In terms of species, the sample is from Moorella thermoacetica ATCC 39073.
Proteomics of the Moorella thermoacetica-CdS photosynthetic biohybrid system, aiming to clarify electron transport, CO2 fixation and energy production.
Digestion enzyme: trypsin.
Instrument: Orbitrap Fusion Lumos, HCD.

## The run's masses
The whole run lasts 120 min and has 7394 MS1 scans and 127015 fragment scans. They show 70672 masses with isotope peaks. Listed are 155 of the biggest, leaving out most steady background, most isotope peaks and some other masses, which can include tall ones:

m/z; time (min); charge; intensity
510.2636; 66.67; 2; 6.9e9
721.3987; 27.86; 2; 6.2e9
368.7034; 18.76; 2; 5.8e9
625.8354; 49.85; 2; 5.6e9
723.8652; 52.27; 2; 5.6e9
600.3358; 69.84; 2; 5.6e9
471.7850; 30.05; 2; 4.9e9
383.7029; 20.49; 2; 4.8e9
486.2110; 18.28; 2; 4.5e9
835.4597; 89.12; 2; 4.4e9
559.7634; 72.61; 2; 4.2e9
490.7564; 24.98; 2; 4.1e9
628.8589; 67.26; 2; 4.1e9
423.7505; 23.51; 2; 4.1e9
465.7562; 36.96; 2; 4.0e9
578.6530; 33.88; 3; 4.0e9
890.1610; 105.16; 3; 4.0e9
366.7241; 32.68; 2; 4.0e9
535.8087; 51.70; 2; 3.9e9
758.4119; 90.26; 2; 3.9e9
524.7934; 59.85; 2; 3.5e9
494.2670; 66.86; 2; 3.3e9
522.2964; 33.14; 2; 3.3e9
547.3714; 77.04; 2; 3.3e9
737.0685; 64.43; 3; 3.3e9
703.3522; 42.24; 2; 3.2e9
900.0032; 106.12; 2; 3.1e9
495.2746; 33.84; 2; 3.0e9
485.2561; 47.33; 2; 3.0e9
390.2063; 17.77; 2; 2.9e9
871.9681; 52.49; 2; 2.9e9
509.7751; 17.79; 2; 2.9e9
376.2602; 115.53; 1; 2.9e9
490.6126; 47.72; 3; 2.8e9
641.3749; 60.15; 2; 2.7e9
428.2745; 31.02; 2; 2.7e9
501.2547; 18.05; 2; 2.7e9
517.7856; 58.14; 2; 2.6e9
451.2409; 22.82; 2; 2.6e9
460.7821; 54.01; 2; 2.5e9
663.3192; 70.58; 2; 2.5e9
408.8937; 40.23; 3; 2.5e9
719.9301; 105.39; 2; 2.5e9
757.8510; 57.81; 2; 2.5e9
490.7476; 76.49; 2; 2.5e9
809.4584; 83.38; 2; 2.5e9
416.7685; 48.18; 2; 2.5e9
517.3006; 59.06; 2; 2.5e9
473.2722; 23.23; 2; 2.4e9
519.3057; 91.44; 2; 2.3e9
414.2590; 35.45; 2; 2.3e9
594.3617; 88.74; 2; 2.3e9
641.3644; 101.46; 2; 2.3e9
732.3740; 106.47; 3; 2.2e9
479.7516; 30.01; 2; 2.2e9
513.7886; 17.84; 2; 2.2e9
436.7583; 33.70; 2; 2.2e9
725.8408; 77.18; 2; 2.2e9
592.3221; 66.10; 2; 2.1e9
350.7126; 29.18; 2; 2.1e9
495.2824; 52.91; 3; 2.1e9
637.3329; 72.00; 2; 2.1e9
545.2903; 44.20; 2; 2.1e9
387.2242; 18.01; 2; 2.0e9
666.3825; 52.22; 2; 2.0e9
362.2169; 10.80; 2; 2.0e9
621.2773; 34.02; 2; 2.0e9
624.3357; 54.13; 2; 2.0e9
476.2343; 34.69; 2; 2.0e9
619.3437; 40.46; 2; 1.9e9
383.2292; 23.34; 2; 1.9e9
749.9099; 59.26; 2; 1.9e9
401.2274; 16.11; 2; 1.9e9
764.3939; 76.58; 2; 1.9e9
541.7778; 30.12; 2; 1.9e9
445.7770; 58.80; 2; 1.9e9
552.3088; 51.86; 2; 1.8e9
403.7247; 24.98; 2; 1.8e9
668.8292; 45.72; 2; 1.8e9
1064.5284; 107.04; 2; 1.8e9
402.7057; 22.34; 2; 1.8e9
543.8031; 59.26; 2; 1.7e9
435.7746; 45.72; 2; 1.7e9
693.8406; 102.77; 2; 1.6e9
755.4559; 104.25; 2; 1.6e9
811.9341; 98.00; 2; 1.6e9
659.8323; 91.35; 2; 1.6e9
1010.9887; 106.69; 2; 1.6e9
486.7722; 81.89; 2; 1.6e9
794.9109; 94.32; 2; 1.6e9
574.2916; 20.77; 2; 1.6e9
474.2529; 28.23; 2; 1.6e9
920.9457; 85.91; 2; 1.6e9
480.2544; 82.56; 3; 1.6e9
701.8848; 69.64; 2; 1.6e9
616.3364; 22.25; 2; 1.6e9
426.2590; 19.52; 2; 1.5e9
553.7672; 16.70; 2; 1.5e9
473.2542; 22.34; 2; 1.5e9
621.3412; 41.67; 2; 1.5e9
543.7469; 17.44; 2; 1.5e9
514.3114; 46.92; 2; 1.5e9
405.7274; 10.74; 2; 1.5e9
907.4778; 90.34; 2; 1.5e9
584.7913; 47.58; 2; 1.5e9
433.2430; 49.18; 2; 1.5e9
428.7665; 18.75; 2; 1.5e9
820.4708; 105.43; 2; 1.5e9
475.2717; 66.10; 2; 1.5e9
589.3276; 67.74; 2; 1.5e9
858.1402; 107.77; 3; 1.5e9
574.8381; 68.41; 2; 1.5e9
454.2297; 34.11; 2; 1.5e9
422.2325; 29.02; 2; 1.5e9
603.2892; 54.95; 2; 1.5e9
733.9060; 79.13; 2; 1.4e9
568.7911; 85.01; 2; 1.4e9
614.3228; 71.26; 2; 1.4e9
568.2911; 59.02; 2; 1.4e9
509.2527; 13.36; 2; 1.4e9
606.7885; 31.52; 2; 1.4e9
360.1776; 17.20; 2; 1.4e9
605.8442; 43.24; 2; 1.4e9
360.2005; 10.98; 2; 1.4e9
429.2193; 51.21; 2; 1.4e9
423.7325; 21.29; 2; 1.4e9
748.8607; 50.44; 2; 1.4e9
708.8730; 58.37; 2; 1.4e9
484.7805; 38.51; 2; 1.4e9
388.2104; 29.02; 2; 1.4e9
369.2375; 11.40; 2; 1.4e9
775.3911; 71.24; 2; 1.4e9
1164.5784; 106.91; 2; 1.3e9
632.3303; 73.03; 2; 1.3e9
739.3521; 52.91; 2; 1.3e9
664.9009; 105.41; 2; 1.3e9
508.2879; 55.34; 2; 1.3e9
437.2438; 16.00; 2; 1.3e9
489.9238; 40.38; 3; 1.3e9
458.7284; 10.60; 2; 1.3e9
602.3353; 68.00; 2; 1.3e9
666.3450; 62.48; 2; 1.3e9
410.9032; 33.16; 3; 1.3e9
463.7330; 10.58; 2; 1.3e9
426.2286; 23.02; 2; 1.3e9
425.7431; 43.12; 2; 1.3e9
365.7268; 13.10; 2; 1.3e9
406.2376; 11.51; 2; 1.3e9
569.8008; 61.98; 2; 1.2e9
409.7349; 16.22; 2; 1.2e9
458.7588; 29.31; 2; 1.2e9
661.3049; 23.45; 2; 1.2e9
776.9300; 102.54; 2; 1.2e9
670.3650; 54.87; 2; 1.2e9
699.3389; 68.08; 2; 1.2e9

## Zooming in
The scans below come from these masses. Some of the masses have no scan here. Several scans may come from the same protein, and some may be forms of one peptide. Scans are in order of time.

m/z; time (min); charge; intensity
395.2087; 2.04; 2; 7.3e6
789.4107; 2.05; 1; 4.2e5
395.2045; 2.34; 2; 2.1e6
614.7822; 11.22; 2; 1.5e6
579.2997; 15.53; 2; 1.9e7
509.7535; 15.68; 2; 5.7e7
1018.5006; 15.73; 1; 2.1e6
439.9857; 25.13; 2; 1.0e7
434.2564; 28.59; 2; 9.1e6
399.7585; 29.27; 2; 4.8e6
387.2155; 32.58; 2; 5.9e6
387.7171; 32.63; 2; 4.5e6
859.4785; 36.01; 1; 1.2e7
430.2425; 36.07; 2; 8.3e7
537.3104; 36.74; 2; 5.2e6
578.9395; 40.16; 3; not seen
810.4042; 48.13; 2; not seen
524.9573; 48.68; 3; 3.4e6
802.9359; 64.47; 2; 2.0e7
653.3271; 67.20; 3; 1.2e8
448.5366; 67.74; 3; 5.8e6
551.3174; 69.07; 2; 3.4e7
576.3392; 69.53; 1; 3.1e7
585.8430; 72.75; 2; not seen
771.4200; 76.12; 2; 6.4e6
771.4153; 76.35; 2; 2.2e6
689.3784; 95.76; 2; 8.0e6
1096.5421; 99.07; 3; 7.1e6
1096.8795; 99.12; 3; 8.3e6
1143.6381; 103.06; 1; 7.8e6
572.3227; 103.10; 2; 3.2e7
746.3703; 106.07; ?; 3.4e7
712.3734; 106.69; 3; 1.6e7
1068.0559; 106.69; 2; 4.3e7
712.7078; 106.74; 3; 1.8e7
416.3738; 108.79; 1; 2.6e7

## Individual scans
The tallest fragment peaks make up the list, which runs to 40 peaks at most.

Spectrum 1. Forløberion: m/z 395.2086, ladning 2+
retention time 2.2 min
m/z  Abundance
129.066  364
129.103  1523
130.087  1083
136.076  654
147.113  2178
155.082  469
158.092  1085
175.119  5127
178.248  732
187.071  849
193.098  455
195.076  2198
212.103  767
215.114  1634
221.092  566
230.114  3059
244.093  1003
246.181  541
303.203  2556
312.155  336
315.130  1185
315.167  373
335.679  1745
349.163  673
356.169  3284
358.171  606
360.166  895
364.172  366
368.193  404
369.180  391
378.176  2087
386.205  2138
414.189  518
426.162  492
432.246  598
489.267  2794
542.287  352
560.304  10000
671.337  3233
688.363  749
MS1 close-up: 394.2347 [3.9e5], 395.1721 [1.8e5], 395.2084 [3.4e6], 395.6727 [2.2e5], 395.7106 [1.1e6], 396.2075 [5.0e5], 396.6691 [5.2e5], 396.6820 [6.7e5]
Top hit: TQAGEGVK, secure
Source protein: Anaerobic dimethyl sulfoxide reductase subunit C (Moth_1384, Q2RIP2)
Peaks accounted for: y1 = 147.113, y2 = 246.181, y3 = 303.203, y4 = 432.246, y5 = 489.267, y6 = 560.304, y7 = 688.363, b2 = 230.114, b4 = 358.171, y1-H2O = 129.103, y1-NH3 = 130.087, y7-NH3 = 671.337, y7-H2O++ = 335.679, b2-H2O = 212.103, p-H2O++ = 386.205, int. AG = 129.066, int. GE = 187.071, int. GEG = 244.093, int. AGEG = 315.130

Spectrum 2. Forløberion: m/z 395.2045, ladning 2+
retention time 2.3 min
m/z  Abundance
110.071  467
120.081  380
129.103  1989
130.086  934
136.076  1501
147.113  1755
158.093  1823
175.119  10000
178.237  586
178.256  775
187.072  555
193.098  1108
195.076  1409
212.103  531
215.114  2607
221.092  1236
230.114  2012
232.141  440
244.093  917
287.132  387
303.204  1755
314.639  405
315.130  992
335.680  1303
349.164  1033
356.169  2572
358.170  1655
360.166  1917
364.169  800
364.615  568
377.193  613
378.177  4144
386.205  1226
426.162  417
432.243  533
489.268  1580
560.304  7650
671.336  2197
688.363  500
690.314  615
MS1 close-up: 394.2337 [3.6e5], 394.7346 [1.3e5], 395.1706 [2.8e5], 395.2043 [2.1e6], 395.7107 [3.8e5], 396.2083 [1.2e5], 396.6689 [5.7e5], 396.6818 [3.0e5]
The same precursor as scan 1 and at about the same time. Recurring here: that scan's b2, b4, y1, y3, y4, y5, y6 and y7.
Top hit: TQAGEGVK, probable
Source protein: Anaerobic dimethyl sulfoxide reductase subunit C (Moth_1384, Q2RIP2)
Peaks accounted for: y1 = 147.113, y3 = 303.204, y4 = 432.243, y5 = 489.268, y6 = 560.304, y7 = 688.363, b2 = 230.114, b4 = 358.170, y1-H2O = 129.103, y1-NH3 = 130.086, y7-NH3 = 671.336, y7-H2O++ = 335.680, b2-H2O = 212.103, p-H2O++ = 386.205, int. GEG = 244.093, int. AGEG = 315.130

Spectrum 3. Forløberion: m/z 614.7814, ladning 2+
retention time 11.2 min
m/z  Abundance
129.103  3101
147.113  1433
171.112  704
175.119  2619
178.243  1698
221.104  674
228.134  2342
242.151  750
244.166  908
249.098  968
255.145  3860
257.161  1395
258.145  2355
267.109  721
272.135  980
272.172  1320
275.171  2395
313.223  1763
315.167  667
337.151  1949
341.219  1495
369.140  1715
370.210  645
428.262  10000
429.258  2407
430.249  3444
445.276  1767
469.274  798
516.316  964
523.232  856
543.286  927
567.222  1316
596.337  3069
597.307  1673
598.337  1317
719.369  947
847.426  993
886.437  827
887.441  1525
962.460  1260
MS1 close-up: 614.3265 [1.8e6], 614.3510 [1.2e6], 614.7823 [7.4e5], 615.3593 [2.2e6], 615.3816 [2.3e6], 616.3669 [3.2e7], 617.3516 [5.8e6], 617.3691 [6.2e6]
Top hit: EHDQGLSTGER, probable
Source protein: Transcriptional regulator, CarD family (Moth_2489, Q2RFL8)
Peaks accounted for: y1 = 175.119, y7 = 719.369, y8 = 847.426, y9 = 962.460, b2 = 267.109, b5 = 567.222, b2-H2O = 249.098

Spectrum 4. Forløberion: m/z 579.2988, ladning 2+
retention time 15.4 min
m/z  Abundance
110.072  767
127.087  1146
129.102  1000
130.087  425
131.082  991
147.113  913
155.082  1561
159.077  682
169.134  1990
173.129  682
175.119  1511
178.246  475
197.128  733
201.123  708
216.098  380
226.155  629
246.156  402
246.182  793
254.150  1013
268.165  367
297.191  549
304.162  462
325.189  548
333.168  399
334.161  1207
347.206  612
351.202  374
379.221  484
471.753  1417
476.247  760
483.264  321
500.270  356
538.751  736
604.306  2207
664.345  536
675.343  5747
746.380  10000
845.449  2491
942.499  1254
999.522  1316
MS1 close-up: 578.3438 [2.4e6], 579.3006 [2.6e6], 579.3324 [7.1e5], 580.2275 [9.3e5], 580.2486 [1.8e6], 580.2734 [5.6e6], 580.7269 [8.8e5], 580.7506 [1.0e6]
Top hit: SAGPVAAQETAR, secure
Source protein: Anaerobic dimethyl sulfoxide reductase subunit C (Moth_1384, Q2RIP2)
Peaks accounted for: y1 = 175.119, y2 = 246.156, y3 = 347.206, y4 = 476.247, y5 = 604.306, y6 = 675.343, y7 = 746.380, y8 = 845.449, y9 = 942.499, y9++ = 471.753, y10 = 999.522, y10++ = 500.270, b2 = 159.077, b3 = 216.098, b8-H2O = 664.345, a2 = 131.082, int. GP-CO = 127.087, int. GP = 155.082, int. PV-CO = 169.134, int. PV = 197.128, int. GPV = 254.150, int. PVA = 268.165, int. AGPV = 325.189

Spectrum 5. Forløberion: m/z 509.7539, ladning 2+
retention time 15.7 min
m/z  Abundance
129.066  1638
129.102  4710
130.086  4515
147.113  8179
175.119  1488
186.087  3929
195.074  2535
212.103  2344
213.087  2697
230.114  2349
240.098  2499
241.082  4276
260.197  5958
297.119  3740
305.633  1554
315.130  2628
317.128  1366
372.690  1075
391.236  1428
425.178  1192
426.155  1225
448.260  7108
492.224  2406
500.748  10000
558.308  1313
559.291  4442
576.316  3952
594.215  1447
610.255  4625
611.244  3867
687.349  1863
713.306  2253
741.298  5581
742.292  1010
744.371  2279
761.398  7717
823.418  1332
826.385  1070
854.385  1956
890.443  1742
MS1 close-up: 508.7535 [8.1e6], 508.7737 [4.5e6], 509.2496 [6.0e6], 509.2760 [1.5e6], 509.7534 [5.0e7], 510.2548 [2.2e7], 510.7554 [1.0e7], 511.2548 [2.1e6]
Top hit: QEGQQGMLK, secure
Source protein: Anaerobic dimethyl sulfoxide reductase subunit C (Moth_1384, Q2RIP2)
Peaks accounted for: y1 = 147.113, y2 = 260.197, y3 = 391.236, y4 = 448.260, y5 = 576.316, y7 = 761.398, y8 = 890.443, b3 = 315.130, y1-H2O = 129.102, y1-NH3 = 130.086, y5-NH3 = 559.291, y6-NH3 = 687.349, y7-NH3 = 744.371, y7-NH3++ = 372.690, b2-H2O = 240.098, b2-NH3 = 241.082, b3-H2O = 297.119, b4-H2O = 425.178, b6-H2O = 610.255, b6-NH3 = 611.244, b7-H2O = 741.298, b7-NH3 = 742.292, b8-H2O = 854.385, a2 = 230.114, p-H2O++ = 500.748, int. GQ = 186.087, int. QGM = 317.128

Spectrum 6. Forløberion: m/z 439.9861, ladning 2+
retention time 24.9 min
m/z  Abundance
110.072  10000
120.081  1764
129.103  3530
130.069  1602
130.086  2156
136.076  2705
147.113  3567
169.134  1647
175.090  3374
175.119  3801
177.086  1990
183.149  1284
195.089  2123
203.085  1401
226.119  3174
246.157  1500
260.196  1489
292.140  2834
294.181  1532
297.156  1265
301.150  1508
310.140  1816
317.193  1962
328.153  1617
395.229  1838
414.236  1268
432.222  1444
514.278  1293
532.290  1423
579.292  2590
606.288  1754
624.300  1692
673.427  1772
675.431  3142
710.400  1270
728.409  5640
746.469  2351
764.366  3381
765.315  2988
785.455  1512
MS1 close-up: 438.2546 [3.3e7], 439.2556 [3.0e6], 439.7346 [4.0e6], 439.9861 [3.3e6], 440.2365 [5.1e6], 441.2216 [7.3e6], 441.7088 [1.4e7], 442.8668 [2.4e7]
Top hit: no confident match
Seems to contain ions of: APQPETIPGHPVHTFK, 4+, precursor 439.73. Ions: y1 = 147.113, y2 = 294.181, b3 = 297.156, y3 = 395.229, y4 = 532.290, b6 = 624.300, y6 = 728.409

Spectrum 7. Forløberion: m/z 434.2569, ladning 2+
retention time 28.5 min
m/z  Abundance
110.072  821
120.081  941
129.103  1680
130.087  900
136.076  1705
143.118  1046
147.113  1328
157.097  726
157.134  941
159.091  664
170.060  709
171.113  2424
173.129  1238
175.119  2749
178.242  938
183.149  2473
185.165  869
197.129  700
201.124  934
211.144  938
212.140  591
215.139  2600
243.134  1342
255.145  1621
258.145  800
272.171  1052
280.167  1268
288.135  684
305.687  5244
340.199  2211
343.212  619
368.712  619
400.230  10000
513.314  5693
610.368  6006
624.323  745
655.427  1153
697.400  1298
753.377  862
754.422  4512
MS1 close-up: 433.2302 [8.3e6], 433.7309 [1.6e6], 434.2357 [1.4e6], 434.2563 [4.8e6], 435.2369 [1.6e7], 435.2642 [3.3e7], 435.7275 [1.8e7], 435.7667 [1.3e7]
Top hit: LGSPLGAPR, secure
Source protein: Anaerobic dimethyl sulfoxide reductase subunit C (Moth_1384, Q2RIP2)
Peaks accounted for: y1 = 175.119, y2 = 272.171, y3 = 343.212, y4 = 400.230, y5 = 513.314, y6 = 610.368, y6++ = 305.687, y7 = 697.400, y8 = 754.422, b2 = 171.113, b3 = 258.145, y2-NH3 = 255.145, y7-H2O++ = 340.199, y8-H2O++ = 368.712, a2 = 143.118, int. PL-CO = 183.149, int. PL = 211.144

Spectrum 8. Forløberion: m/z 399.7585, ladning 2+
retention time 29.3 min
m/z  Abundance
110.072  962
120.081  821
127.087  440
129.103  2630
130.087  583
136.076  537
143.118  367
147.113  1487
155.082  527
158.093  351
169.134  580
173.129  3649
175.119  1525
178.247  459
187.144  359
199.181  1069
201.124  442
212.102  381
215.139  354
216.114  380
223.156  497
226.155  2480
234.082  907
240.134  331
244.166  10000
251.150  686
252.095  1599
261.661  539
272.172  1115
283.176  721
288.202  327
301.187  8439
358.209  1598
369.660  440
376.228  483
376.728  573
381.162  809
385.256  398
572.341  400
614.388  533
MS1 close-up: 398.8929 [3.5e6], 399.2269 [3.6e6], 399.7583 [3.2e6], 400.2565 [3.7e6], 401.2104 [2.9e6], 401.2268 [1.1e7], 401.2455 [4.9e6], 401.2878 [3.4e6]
Top hit: LLLTPNK, probable or LLLTNPK, outside chance
These differ by one swap of neighbours.
Source protein: SirA-like protein (Moth_1439, Q2RII9)
Peaks accounted for (best match): y1 = 147.113, y3 = 358.209, y5 = 572.341, y1-H2O = 129.103, y1-NH3 = 130.087, a2 = 199.181

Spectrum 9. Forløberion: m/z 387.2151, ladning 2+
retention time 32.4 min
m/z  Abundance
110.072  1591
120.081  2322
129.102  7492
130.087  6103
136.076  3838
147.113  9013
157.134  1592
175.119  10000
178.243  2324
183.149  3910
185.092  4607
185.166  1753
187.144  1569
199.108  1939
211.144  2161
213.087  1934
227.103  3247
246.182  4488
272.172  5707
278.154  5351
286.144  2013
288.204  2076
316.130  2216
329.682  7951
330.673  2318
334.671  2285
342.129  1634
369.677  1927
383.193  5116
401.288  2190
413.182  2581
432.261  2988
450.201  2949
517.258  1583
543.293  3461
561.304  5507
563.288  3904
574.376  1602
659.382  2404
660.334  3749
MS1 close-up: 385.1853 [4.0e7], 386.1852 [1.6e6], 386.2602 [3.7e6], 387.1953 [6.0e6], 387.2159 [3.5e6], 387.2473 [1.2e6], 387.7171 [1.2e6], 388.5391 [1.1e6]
Top hit: LPLGDMK, probable
Source protein: Transcriptional regulator, CarD family (Moth_2489, Q2RFL8)
Peaks accounted for: y1 = 147.113, y2 = 278.154, y4 = 450.201, y5 = 563.288, y6 = 660.334, y6++ = 330.673, b2 = 211.144, y1-H2O = 129.102, y1-NH3 = 130.087, a2 = 183.149, int. PLGD = 383.193

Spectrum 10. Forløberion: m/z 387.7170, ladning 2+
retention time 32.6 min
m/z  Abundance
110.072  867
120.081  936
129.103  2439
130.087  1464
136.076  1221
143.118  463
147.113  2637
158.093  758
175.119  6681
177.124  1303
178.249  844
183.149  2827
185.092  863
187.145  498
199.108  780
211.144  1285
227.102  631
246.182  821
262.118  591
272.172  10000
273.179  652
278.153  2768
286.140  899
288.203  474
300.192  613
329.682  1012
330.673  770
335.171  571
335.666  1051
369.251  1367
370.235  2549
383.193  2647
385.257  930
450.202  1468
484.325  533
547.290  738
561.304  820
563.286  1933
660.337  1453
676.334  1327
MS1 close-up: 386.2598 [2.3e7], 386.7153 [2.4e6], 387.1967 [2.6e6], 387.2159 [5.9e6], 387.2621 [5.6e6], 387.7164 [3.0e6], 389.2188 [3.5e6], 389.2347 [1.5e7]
Top hit: LPLGDMK picked at isotope +1, secure
Source protein: Transcriptional regulator, CarD family (Moth_2489, Q2RFL8)
Peaks accounted for: y1 = 147.113, y2 = 278.153, y4 = 450.202, y5 = 563.286, y6 = 660.337, y6++ = 330.673, b2 = 211.144, y1-H2O = 129.103, y1-NH3 = 130.087, a2 = 183.149, int. LGD = 286.140, int. PLGD = 383.193

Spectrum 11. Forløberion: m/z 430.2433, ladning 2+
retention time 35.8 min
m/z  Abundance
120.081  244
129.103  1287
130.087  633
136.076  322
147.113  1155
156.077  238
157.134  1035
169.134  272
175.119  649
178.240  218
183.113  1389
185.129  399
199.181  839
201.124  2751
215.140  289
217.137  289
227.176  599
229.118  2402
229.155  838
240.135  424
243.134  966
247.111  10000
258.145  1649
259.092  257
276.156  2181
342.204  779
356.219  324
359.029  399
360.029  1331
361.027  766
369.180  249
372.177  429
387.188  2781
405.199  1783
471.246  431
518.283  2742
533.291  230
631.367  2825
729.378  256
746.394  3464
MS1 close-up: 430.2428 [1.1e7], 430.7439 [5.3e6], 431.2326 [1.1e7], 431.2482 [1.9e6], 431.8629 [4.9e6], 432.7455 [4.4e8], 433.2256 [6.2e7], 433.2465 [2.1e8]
Top hit: LDIIEEK, secure
Source protein: Putative restriction endonuclease domain-containing protein (Moth_1166, Q2RJA9)
Peaks accounted for: y1 = 147.113, y2 = 276.156, y3 = 405.199, y4 = 518.283, y5 = 631.367, y6 = 746.394, b2 = 229.118, b3 = 342.204, y1-H2O = 129.103, y1-NH3 = 130.087, y2-H2O = 258.145, y3-H2O = 387.188, a2 = 201.124, int. II-CO = 199.181, int. IE-CO = 215.140, int. II = 227.176, int. IE = 243.134, int. EE = 259.092, int. IIE = 356.219, int. IEE = 372.177, int. DIIE = 471.246

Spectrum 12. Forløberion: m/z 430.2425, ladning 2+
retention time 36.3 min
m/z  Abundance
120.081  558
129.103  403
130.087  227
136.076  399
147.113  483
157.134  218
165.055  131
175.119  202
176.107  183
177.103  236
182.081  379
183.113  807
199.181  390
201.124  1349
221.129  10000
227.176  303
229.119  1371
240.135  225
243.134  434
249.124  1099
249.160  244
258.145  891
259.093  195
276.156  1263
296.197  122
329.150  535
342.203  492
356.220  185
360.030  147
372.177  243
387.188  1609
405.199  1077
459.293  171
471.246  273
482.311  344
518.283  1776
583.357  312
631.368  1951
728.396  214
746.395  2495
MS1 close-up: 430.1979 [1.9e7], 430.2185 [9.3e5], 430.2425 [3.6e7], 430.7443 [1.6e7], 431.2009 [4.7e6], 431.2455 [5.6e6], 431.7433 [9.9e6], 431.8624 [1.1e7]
The same precursor as scan 11 and at about the same time. Recurring here: that scan's b2, b3, y1, y2, y3, y4, y5 and y6.
Top hit: LDIIEEK, secure
Source protein: Putative restriction endonuclease domain-containing protein (Moth_1166, Q2RJA9)
Peaks accounted for: y1 = 147.113, y2 = 276.156, y3 = 405.199, y4 = 518.283, y5 = 631.368, y6 = 746.395, b2 = 229.119, b3 = 342.203, y1-H2O = 129.103, y1-NH3 = 130.087, y2-H2O = 258.145, y3-H2O = 387.188, a2 = 201.124, int. II-CO = 199.181, int. II = 227.176, int. IE = 243.134, int. EE = 259.093, int. IIE = 356.220, int. IEE = 372.177, int. DIIE = 471.246

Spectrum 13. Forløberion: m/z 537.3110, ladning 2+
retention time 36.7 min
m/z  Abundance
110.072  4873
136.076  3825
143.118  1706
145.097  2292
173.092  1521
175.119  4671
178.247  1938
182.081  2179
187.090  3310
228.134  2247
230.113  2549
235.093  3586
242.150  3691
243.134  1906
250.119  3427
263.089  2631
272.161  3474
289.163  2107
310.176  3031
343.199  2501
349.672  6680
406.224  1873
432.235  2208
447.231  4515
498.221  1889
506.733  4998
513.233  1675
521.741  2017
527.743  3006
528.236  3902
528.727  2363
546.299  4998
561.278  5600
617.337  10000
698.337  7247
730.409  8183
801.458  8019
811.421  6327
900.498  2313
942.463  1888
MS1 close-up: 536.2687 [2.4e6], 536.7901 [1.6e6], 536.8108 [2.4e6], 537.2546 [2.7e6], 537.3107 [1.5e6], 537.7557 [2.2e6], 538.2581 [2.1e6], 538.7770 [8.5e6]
Top hit: unidentified
Seems to contain ions of: TGIALAVGSQR, 2+, precursor 536.81. Ions: y1 = 175.119, b3 = 272.161, b4 = 343.199, y4 = 447.231, y5 = 546.299, y6 = 617.337, y8 = 801.458

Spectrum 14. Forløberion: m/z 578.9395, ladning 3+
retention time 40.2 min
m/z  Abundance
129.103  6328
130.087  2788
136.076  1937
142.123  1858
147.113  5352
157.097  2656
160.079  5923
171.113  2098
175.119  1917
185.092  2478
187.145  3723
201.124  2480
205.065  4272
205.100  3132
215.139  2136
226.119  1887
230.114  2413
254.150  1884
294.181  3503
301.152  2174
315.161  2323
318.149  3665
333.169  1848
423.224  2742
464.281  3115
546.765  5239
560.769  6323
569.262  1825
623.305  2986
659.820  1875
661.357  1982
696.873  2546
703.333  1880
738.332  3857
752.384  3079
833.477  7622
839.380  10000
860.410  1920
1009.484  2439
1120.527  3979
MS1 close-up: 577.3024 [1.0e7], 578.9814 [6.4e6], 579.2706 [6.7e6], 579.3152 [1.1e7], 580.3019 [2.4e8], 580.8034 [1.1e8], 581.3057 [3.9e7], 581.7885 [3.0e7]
Top hit: MTPSPTPYHQMVSMK, probable
Source protein: Putative restriction endonuclease domain-containing protein (Moth_1166, Q2RJA9)
Peaks accounted for: y1 = 147.113, y7 = 860.410, y9 = 1120.527, y9++ = 560.769, y11++ = 659.820, y12++ = 703.333, y1-H2O = 129.103, y1-NH3 = 130.087, a2 = 205.100, int. MVS = 318.149, Imm-Y = 136.076

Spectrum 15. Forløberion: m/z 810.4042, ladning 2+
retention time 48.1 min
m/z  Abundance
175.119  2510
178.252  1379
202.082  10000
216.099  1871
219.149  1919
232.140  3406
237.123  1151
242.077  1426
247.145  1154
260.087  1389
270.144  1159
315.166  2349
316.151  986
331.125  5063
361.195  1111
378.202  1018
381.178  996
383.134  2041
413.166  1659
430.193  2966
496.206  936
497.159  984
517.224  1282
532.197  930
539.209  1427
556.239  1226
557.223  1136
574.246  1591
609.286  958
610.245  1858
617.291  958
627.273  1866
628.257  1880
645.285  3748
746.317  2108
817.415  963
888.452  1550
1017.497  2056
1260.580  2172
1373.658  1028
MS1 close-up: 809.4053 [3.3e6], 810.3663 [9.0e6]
Top hit: FVLDQEAEQQGTVR, probable
Source protein: Putative restriction endonuclease domain-containing protein (Moth_1166, Q2RJA9)
Peaks accounted for: y1 = 175.119, y7 = 817.415, y8 = 888.452, y9 = 1017.497, y11 = 1260.580, y12 = 1373.658, b2 = 247.145, a2 = 219.149

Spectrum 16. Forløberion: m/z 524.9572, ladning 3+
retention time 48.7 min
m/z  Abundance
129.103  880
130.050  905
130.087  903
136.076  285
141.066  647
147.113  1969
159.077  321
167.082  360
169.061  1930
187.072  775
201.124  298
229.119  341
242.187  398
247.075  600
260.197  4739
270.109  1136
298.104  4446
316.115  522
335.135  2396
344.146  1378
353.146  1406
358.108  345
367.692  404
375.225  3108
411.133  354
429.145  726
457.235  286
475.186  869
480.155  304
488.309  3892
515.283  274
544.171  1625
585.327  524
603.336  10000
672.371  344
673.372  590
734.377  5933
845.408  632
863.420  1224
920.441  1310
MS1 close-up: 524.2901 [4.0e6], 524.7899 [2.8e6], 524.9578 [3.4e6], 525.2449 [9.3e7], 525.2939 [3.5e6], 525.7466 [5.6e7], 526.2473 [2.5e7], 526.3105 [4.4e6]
Top hit: EVIDEKEIQEVIK picked at isotope +1, probable
Source protein: Transcriptional regulator, CarD family (Moth_2489, Q2RFL8)
Peaks accounted for: y1 = 147.113, y2 = 260.197, y4 = 488.309, y11++ = 672.371, b2 = 229.119, b4 = 457.235, y1-H2O = 129.103, y1-NH3 = 130.087, y2-H2O = 242.187, a2 = 201.124

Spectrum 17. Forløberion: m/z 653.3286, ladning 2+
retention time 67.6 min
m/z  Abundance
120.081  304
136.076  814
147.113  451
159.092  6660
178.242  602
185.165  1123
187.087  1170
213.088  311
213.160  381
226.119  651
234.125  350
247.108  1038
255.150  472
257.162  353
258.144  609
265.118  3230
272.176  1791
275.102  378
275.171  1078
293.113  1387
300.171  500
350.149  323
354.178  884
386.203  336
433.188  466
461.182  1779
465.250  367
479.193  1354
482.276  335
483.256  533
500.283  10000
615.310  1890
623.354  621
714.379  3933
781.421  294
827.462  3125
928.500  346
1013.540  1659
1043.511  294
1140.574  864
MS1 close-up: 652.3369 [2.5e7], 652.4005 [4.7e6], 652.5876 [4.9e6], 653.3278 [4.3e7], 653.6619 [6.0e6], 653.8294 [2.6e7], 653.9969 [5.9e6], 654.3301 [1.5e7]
Top hit: EYWIVDPQQK, secure
Source protein: Putative restriction endonuclease domain-containing protein (Moth_1166, Q2RJA9)
Peaks accounted for: y1 = 147.113, y2 = 275.171, y4 = 500.283, y5 = 615.310, y6 = 714.379, y7 = 827.462, y8 = 1013.540, b2 = 293.113, b3 = 479.193, y2-H2O = 257.162, y2-NH3 = 258.144, y3-NH3 = 386.203, y4-H2O = 482.276, y4-NH3 = 483.256, b2-H2O = 275.102, b3-H2O = 461.182, a2 = 265.118, int. DP = 213.088, int. PQ = 226.119, int. WI-CO = 272.176, int. WI = 300.171, int. YW = 350.149, int. PQQ = 354.178, Imm-Y = 136.076, Imm-W = 159.092
Further peaks fit a co-eluting peptide: VINFSAGEPDFGTPEHIK, 3+, precursor 653.33. Ions: b2 = 213.160, y5 = 623.354, y7 = 781.421, y9 = 1043.511, y10 = 1140.574

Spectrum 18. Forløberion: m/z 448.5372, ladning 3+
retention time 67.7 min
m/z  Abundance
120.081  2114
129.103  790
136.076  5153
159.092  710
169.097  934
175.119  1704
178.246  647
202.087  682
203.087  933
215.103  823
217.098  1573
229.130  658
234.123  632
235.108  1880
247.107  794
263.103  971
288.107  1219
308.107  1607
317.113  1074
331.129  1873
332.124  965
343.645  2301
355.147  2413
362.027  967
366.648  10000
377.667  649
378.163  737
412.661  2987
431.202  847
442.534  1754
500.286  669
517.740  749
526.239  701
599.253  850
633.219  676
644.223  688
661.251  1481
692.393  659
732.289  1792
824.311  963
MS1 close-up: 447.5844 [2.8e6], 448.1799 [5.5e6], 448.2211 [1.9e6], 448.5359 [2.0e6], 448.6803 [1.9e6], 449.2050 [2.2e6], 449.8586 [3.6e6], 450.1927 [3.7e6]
Top hit: unknown

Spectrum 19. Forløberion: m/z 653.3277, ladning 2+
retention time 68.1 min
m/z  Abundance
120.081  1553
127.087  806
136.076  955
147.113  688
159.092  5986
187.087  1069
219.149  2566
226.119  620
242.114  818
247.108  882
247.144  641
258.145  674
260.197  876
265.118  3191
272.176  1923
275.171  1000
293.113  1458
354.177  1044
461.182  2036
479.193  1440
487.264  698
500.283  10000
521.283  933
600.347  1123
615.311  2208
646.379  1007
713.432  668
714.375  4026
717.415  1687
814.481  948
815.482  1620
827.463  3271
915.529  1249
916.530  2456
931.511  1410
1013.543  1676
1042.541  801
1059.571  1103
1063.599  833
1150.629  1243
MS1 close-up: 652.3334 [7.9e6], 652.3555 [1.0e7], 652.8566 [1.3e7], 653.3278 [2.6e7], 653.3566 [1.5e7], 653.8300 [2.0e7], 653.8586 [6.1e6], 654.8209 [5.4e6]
The same precursor as scan 17 and at about the same time. Shared peaks include that scan's b3, y1, y2, y4, y5, y6, y7 and y8.
Top hit: EYWIVDPQQK, secure
Source protein: Putative restriction endonuclease domain-containing protein (Moth_1166, Q2RJA9)
Peaks accounted for: y1 = 147.113, y2 = 275.171, y4 = 500.283, y5 = 615.311, y6 = 714.375, y7 = 827.463, y8 = 1013.543, b2 = 293.113, b3 = 479.193, y2-NH3 = 258.145, b3-H2O = 461.182, a2 = 265.118, int. PQ = 226.119, int. PQQ = 354.177, Imm-Y = 136.076, Imm-W = 159.092
Further peaks fit a co-eluting peptide: GPSFTTIIASGPR, 2+, precursor 652.35. Ions: b3 = 242.114, y5 = 487.264, y6 = 600.347, y7 = 713.432, y8 = 814.481, y9 = 915.529

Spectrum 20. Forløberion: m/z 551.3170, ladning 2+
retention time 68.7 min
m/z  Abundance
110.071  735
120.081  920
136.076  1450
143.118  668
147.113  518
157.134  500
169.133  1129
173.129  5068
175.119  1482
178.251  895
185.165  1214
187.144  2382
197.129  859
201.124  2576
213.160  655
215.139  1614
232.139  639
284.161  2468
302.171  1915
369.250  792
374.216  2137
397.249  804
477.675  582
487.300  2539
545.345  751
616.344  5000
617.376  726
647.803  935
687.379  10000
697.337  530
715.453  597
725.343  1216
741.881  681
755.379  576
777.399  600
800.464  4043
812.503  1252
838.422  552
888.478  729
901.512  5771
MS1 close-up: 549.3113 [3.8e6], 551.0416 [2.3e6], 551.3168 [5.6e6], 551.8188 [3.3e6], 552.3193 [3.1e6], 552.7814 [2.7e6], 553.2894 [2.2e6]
Top hit: SLTLAELAAGR, secure
Source protein: Putative restriction endonuclease domain-containing protein (Moth_1166, Q2RJA9)
Peaks accounted for: y1 = 175.119, y2 = 232.139, y4 = 374.216, y5 = 487.300, y6 = 616.344, y7 = 687.379, y8 = 800.464, y9 = 901.512, b2 = 201.124, b3 = 302.171, b3-H2O = 284.161, b4-H2O = 397.249, a2 = 173.129, int. LT-CO = 187.144, int. LT-H2O = 197.129, int. LT = 215.139

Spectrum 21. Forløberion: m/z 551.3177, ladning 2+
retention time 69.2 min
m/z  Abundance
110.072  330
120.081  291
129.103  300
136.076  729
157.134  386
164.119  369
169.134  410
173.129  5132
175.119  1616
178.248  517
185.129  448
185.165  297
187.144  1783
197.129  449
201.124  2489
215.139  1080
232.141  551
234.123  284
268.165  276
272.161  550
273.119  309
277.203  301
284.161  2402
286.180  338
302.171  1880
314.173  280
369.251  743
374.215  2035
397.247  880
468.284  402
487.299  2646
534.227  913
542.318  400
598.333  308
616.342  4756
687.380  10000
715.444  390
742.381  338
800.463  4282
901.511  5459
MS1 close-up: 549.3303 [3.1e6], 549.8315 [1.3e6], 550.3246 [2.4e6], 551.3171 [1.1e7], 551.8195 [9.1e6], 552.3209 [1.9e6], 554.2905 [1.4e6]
The same precursor as scan 20 and at about the same time. Shared peaks include that scan's y1, y2, y4, y5, y6, y7, y8 and y9.
Top hit: SLTLAELAAGR, secure
Source protein: Putative restriction endonuclease domain-containing protein (Moth_1166, Q2RJA9)
Peaks accounted for: y1 = 175.119, y2 = 232.141, y4 = 374.215, y5 = 487.299, y6 = 616.342, y7 = 687.380, y8 = 800.463, y9 = 901.511, b2 = 201.124, b3 = 302.171, y6-H2O = 598.333, b3-H2O = 284.161, b4-H2O = 397.247, b5-H2O = 468.284, a2 = 173.129, int. LA-CO = 157.134, int. LA = 185.129, int. LT-CO = 187.144, int. LT-H2O = 197.129, int. LT = 215.139, int. LAE = 314.173

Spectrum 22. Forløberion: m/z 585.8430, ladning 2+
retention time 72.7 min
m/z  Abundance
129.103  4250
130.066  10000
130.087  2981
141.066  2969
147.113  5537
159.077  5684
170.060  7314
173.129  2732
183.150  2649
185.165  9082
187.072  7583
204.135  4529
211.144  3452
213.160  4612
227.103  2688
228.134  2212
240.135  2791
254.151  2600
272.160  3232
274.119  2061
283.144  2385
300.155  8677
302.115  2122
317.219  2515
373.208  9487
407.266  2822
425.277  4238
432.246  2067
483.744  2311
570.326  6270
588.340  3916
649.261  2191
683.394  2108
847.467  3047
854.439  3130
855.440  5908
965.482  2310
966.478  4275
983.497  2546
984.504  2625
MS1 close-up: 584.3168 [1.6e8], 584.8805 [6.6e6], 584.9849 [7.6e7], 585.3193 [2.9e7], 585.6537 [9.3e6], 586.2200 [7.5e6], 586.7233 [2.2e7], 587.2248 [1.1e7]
Top hit: unassigned

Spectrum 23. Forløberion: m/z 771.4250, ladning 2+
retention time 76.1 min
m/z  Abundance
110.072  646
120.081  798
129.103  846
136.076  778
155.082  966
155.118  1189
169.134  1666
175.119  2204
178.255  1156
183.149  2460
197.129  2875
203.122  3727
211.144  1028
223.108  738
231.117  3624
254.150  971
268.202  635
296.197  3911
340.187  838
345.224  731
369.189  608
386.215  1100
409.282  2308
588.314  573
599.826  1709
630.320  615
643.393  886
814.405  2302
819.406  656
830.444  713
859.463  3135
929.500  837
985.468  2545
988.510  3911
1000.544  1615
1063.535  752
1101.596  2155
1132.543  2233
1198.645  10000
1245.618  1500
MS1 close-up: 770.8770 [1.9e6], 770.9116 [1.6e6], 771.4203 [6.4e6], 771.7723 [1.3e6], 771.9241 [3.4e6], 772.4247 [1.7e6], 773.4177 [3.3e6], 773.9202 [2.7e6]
Top hit: VMIPLESEQAVGLR, secure
Source protein: Transcriptional regulator, CarD family (Moth_2489, Q2RFL8)
Peaks accounted for: y1 = 175.119, y3 = 345.224, y6 = 643.393, y8 = 859.463, y9 = 988.510, y10 = 1101.596, y11 = 1198.645, y11++ = 599.826, b2 = 231.117, a2 = 203.122, int. IP-CO = 183.149, int. IP = 211.144, int. PLE = 340.187

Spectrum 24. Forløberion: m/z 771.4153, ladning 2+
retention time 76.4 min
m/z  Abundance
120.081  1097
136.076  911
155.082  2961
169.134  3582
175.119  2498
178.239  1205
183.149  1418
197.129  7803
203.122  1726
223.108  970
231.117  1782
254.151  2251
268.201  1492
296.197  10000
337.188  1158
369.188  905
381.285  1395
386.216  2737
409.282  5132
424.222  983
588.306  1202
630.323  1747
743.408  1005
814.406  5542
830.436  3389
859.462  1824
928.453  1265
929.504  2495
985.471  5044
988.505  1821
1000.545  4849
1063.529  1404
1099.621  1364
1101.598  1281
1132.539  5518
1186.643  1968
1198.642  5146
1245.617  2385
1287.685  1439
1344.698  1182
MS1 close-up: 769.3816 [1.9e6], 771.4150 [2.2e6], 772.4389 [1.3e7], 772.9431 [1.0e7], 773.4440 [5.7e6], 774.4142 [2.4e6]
The same precursor as scan 23 and at about the same time. Recurring here: that scan's b2, y1, y8, y9, y10 and y11.
Top hit: VMIPLESEQAVGLR, probable
Source protein: Transcriptional regulator, CarD family (Moth_2489, Q2RFL8)
Peaks accounted for: y1 = 175.119, y8 = 859.462, y9 = 988.505, y10 = 1101.598, y11 = 1198.642, b2 = 231.117, a2 = 203.122

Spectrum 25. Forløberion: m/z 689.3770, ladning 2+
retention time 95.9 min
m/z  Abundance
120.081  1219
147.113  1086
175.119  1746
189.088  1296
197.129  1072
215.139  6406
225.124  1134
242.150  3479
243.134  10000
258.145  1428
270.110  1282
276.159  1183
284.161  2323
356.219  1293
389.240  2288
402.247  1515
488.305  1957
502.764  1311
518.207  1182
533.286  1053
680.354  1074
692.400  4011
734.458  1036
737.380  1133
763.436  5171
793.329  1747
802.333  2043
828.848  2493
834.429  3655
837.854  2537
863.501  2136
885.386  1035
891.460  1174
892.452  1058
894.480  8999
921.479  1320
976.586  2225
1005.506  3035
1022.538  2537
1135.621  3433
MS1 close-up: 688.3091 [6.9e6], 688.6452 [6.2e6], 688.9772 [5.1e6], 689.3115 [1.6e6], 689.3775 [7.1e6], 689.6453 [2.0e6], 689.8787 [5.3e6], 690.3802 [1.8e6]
Top hit: LELQMAGFVLEK, secure
Source protein: Putative restriction endonuclease domain-containing protein (Moth_1166, Q2RJA9)
Peaks accounted for: y1 = 147.113, y2 = 276.159, y3 = 389.240, y4 = 488.305, y6 = 692.400, y7 = 763.436, y8 = 894.480, y9 = 1022.538, y10 = 1135.621, b2 = 243.134, b3 = 356.219, y2-H2O = 258.145, y9-NH3 = 1005.506, y9-H2O++ = 502.764, b2-H2O = 225.124, a2 = 215.139, int. LQ = 242.150, Imm-F = 120.081

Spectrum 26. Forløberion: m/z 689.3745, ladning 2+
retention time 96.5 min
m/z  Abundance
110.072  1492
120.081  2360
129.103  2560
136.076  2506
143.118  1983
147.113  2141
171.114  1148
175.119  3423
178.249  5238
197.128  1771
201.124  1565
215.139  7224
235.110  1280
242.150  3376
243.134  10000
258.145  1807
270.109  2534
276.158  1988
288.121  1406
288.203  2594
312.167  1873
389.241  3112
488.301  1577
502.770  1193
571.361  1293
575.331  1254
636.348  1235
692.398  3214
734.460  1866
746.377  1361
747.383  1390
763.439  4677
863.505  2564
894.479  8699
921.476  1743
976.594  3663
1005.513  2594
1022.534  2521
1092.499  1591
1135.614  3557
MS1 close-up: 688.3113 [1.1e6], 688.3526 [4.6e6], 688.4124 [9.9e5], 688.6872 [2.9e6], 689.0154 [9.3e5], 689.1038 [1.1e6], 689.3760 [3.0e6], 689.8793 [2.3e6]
Same precursor as scan 25. Recurring here: that scan's y2, y3, y4, y6, y7, y8, y9 and y10.
Top hit: LELQMAGFVLEK, secure
Source protein: Putative restriction endonuclease domain-containing protein (Moth_1166, Q2RJA9)
Peaks accounted for: y1 = 147.113, y2 = 276.158, y3 = 389.241, y4 = 488.301, y6 = 692.398, y7 = 763.439, y8 = 894.479, y9 = 1022.534, y10 = 1135.614, b2 = 243.134, y1-H2O = 129.103, y2-H2O = 258.145, y9-NH3 = 1005.513, y9-H2O++ = 502.770, a2 = 215.139, int. LQ = 242.150, Imm-F = 120.081

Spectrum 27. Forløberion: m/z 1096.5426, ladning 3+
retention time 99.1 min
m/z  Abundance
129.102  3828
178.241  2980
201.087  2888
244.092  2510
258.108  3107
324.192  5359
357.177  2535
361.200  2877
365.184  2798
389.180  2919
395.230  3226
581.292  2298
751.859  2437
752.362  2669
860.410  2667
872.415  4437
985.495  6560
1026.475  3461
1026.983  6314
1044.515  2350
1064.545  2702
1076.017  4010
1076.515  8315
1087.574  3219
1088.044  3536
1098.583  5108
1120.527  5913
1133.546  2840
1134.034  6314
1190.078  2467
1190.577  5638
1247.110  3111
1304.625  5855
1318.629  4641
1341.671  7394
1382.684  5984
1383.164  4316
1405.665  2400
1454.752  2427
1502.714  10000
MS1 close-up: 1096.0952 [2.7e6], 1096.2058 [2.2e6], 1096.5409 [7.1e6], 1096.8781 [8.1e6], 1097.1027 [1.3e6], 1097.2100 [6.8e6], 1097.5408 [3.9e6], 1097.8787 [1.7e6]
Top hit: LPEGSPYQLIGGELVMTPSPTPYHQMVSMK, probable
Source protein: Putative restriction endonuclease domain-containing protein (Moth_1166, Q2RJA9)
Peaks accounted for: y3 = 365.184, y7 = 860.410, y9 = 1120.527, y11 = 1318.629, y12 = 1405.665, y13 = 1502.714, y13++ = 751.859, b6 = 581.292, b8 = 872.415, b9 = 985.495, b10 = 1098.583, b13 = 1341.671, b14 = 1454.752, y1-H2O = 129.102, int. GGE = 244.092, int. IGGE = 357.177, int. PYQ = 389.180, y13++ iso1 = 752.362

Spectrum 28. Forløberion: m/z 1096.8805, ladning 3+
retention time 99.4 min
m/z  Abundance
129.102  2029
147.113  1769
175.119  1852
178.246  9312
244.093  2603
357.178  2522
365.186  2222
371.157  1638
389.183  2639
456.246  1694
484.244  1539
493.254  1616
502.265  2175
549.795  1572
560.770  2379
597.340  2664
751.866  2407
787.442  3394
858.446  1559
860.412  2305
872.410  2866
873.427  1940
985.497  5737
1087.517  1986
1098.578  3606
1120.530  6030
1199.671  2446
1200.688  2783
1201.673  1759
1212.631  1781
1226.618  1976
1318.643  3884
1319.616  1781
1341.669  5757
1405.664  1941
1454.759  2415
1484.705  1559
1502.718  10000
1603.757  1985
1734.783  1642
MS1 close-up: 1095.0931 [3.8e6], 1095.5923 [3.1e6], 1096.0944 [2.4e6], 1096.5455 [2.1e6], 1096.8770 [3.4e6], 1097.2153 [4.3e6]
Top hit: LPEGSPYQLIGGELVMTPSPTPYHQMVSMK picked at isotope +1, probable or PLEGSPYQLIGGELVMTPSPTPYHQMVSMK picked at isotope +1, outside chance
These differ by one swap of neighbours.
Source protein: Putative restriction endonuclease domain-containing protein (Moth_1166, Q2RJA9)
Peaks accounted for (best match): y1 = 147.113, y3 = 365.186, y7 = 860.412, y9 = 1120.530, y9++ = 560.770, y11 = 1318.643, y12 = 1405.664, y13 = 1502.718, y13++ = 751.866, y14 = 1603.757, y15 = 1734.783, b5 = 484.244, b8 = 872.410, b9 = 985.497, b10 = 1098.578, b12 = 1212.631, b13 = 1341.669, b14 = 1454.759, y1-H2O = 129.102, y13-H2O = 1484.705, a5 = 456.246, int. GGE = 244.093, int. IGGE = 357.178, int. PEGS = 371.157, int. PYQ = 389.183, int. PYQL = 502.265

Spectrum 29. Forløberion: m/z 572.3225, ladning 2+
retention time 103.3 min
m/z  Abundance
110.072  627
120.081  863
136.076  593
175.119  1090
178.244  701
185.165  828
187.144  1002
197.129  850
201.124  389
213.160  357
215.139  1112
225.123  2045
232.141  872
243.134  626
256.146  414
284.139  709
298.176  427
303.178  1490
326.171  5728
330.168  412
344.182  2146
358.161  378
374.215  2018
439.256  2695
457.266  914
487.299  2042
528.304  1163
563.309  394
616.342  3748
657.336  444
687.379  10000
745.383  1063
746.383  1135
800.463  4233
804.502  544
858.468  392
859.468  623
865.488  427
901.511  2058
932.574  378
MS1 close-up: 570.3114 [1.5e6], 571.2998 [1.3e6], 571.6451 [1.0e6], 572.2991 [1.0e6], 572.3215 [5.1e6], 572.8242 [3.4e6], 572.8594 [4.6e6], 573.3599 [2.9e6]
Relative to scan 21, this peptide measures about 42.01 Da heavier. The peaks in common include that scan's y1, y2, y4, y5, y6, y7, y8 and y9. Shifted by that mass: that scan's b2 to 243.134, b3 to 344.182.
Top hit: (ac)-SLTLAELAAGR, secure
Source protein: Putative restriction endonuclease domain-containing protein (Moth_1166, Q2RJA9)
Peaks accounted for: y1 = 175.119, y2 = 232.141, y3 = 303.178, y4 = 374.215, y5 = 487.299, y6 = 616.342, y7 = 687.379, y8 = 800.463, y9 = 901.511, b2 = 243.134, b3 = 344.182, b4 = 457.266, b5 = 528.304, b2-H2O = 225.123, b3-H2O = 326.171, b4-H2O = 439.256, a2 = 215.139

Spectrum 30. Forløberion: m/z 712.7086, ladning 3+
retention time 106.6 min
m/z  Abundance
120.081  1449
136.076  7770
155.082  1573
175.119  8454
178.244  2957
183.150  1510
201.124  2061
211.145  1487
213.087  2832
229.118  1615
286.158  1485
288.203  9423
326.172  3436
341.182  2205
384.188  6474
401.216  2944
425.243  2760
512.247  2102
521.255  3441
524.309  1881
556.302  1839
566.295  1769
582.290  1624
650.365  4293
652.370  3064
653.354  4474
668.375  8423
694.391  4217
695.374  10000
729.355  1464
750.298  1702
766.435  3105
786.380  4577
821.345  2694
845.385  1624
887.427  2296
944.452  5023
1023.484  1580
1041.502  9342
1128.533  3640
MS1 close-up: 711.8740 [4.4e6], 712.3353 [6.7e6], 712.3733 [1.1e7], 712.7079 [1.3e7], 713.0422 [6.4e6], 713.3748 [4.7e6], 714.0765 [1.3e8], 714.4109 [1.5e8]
Top hit: GAPDLVVEILSPGTGYYDLR picked at isotope +1, secure
Source protein: Putative restriction endonuclease domain-containing protein (Moth_1166, Q2RJA9)
Peaks accounted for: y1 = 175.119, y2 = 288.203, y4 = 566.295, y5 = 729.355, y6 = 786.380, y7 = 887.427, y8 = 944.452, y9 = 1041.502, y9++ = 521.255, y10 = 1128.533, b7 = 652.370, y9-H2O = 1023.484, y9-H2O++ = 512.247, int. PG = 155.082, int. LS = 201.124, int. PD = 213.087, int. DL = 229.118, int. PDL = 326.172, int. PDLV = 425.243, int. PDLVV = 524.309, int. PDLVVE = 653.354, Imm-Y = 136.076

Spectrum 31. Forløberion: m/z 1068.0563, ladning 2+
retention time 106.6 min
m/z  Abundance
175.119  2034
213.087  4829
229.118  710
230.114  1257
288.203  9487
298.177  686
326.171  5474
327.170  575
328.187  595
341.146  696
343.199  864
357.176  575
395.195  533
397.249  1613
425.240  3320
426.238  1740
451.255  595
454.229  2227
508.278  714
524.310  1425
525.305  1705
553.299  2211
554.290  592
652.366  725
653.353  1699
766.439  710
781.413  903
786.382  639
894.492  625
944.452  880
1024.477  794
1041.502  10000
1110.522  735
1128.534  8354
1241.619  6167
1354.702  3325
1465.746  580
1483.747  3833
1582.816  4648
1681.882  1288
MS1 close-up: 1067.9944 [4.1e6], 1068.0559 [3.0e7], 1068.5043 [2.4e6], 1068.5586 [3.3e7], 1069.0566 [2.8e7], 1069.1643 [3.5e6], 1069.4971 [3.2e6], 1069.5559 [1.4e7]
Top hit: GAPDLVVEILSPGTGYYDLR, secure
Source protein: Putative restriction endonuclease domain-containing protein (Moth_1166, Q2RJA9)
Peaks accounted for: y1 = 175.119, y2 = 288.203, y6 = 786.382, y8 = 944.452, y9 = 1041.502, y10 = 1128.534, y11 = 1241.619, y12 = 1354.702, y13 = 1483.747, y14 = 1582.816, y15 = 1681.882, b4 = 341.146, b5 = 454.229, b6 = 553.299, b7 = 652.366, b8 = 781.413, b9 = 894.492, y9-NH3 = 1024.477, y10-H2O = 1110.522, y13-H2O = 1465.746, a5 = 426.238, a6 = 525.305, int. PD = 213.087, int. DL = 229.118, int. LSP = 298.177, int. PDL = 326.171, int. DLV = 328.187, int. PDLV = 425.240, int. PDLVV = 524.310, int. PDLVVE = 653.353

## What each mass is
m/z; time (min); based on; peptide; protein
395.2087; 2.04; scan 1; TQAGEGVK; Anaerobic dimethyl sulfoxide reductase subunit C (Q2RIP2)
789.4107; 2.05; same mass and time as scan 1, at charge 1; TQAGEGVK; Anaerobic dimethyl sulfoxide reductase subunit C (Q2RIP2)
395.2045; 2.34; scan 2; TQAGEGVK; Anaerobic dimethyl sulfoxide reductase subunit C (Q2RIP2)
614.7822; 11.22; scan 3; EHDQGLSTGER; Transcriptional regulator, CarD family (Q2RFL8)
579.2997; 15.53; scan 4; SAGPVAAQETAR; Anaerobic dimethyl sulfoxide reductase subunit C (Q2RIP2)
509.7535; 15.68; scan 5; QEGQQGMLK; Anaerobic dimethyl sulfoxide reductase subunit C (Q2RIP2)
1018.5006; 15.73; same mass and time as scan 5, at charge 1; QEGQQGMLK; Anaerobic dimethyl sulfoxide reductase subunit C (Q2RIP2)
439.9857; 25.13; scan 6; unknown; -
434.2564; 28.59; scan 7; LGSPLGAPR; Anaerobic dimethyl sulfoxide reductase subunit C (Q2RIP2)
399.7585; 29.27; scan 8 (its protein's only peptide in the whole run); LLLTPNK; SirA-like protein (Q2RII9) (rests on one peptide)
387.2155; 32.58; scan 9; LPLGDMK; Transcriptional regulator, CarD family (Q2RFL8)
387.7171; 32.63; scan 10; LPLGDMK picked at isotope +1; Transcriptional regulator, CarD family (Q2RFL8)
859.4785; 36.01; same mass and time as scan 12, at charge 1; LDIIEEK; Putative restriction endonuclease domain-containing protein (Q2RJA9)
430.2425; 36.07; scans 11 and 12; LDIIEEK; Putative restriction endonuclease domain-containing protein (Q2RJA9)
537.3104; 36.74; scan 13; unknown; -
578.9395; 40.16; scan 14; MTPSPTPYHQMVSMK; Putative restriction endonuclease domain-containing protein (Q2RJA9)
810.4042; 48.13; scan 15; FVLDQEAEQQGTVR; Putative restriction endonuclease domain-containing protein (Q2RJA9)
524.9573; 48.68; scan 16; EVIDEKEIQEVIK picked at isotope +1; Transcriptional regulator, CarD family (Q2RFL8)
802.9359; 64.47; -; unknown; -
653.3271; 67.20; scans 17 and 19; EYWIVDPQQK; Putative restriction endonuclease domain-containing protein (Q2RJA9)
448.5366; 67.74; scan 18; unknown; -
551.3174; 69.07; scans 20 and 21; SLTLAELAAGR; Putative restriction endonuclease domain-containing protein (Q2RJA9)
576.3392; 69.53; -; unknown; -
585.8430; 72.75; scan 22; unknown; -
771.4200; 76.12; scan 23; VMIPLESEQAVGLR; Transcriptional regulator, CarD family (Q2RFL8)
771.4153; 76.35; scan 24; VMIPLESEQAVGLR; Transcriptional regulator, CarD family (Q2RFL8)
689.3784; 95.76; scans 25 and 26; LELQMAGFVLEK; Putative restriction endonuclease domain-containing protein (Q2RJA9)
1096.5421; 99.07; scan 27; LPEGSPYQLIGGELVMTPSPTPYHQMVSMK; Putative restriction endonuclease domain-containing protein (Q2RJA9)
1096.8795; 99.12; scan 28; LPEGSPYQLIGGELVMTPSPTPYHQMVSMK picked at isotope +1; Putative restriction endonuclease domain-containing protein (Q2RJA9)
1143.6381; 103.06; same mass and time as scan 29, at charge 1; (ac)-SLTLAELAAGR; Putative restriction endonuclease domain-containing protein (Q2RJA9)
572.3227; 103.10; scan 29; (ac)-SLTLAELAAGR; Putative restriction endonuclease domain-containing protein (Q2RJA9)
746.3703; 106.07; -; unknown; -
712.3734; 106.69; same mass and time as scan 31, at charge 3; GAPDLVVEILSPGTGYYDLR; Putative restriction endonuclease domain-containing protein (Q2RJA9)
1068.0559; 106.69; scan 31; GAPDLVVEILSPGTGYYDLR; Putative restriction endonuclease domain-containing protein (Q2RJA9)
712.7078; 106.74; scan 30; GAPDLVVEILSPGTGYYDLR picked at isotope +1; Putative restriction endonuclease domain-containing protein (Q2RJA9)
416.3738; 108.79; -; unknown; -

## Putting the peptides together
- Scans 1, 2, 4, 5 and 7: 4 peptides of Anaerobic dimethyl sulfoxide reductase subunit C (Moth_1384, Q2RIP2). These scans cover residues 57-65, 99-106, 166-174 and 199-210 of its 283 residues.
- Scans 3, 9, 10, 16, 23 and 24: 4 peptides of Transcriptional regulator, CarD family (Moth_2489, Q2RFL8). These scans cover residues 38-71 and 114-124 of its 158 residues.
- Scans 11, 12, 14, 15, 17, 19, 20, 21, 25, 26, 27, 28, 29, 30 and 31: 8 peptides of Putative restriction endonuclease domain-containing protein (Moth_1166, Q2RJA9). These scans cover residues 2-12, 23-64, 96-102, 106-125, 138-147 and 159-172 of its 187 residues.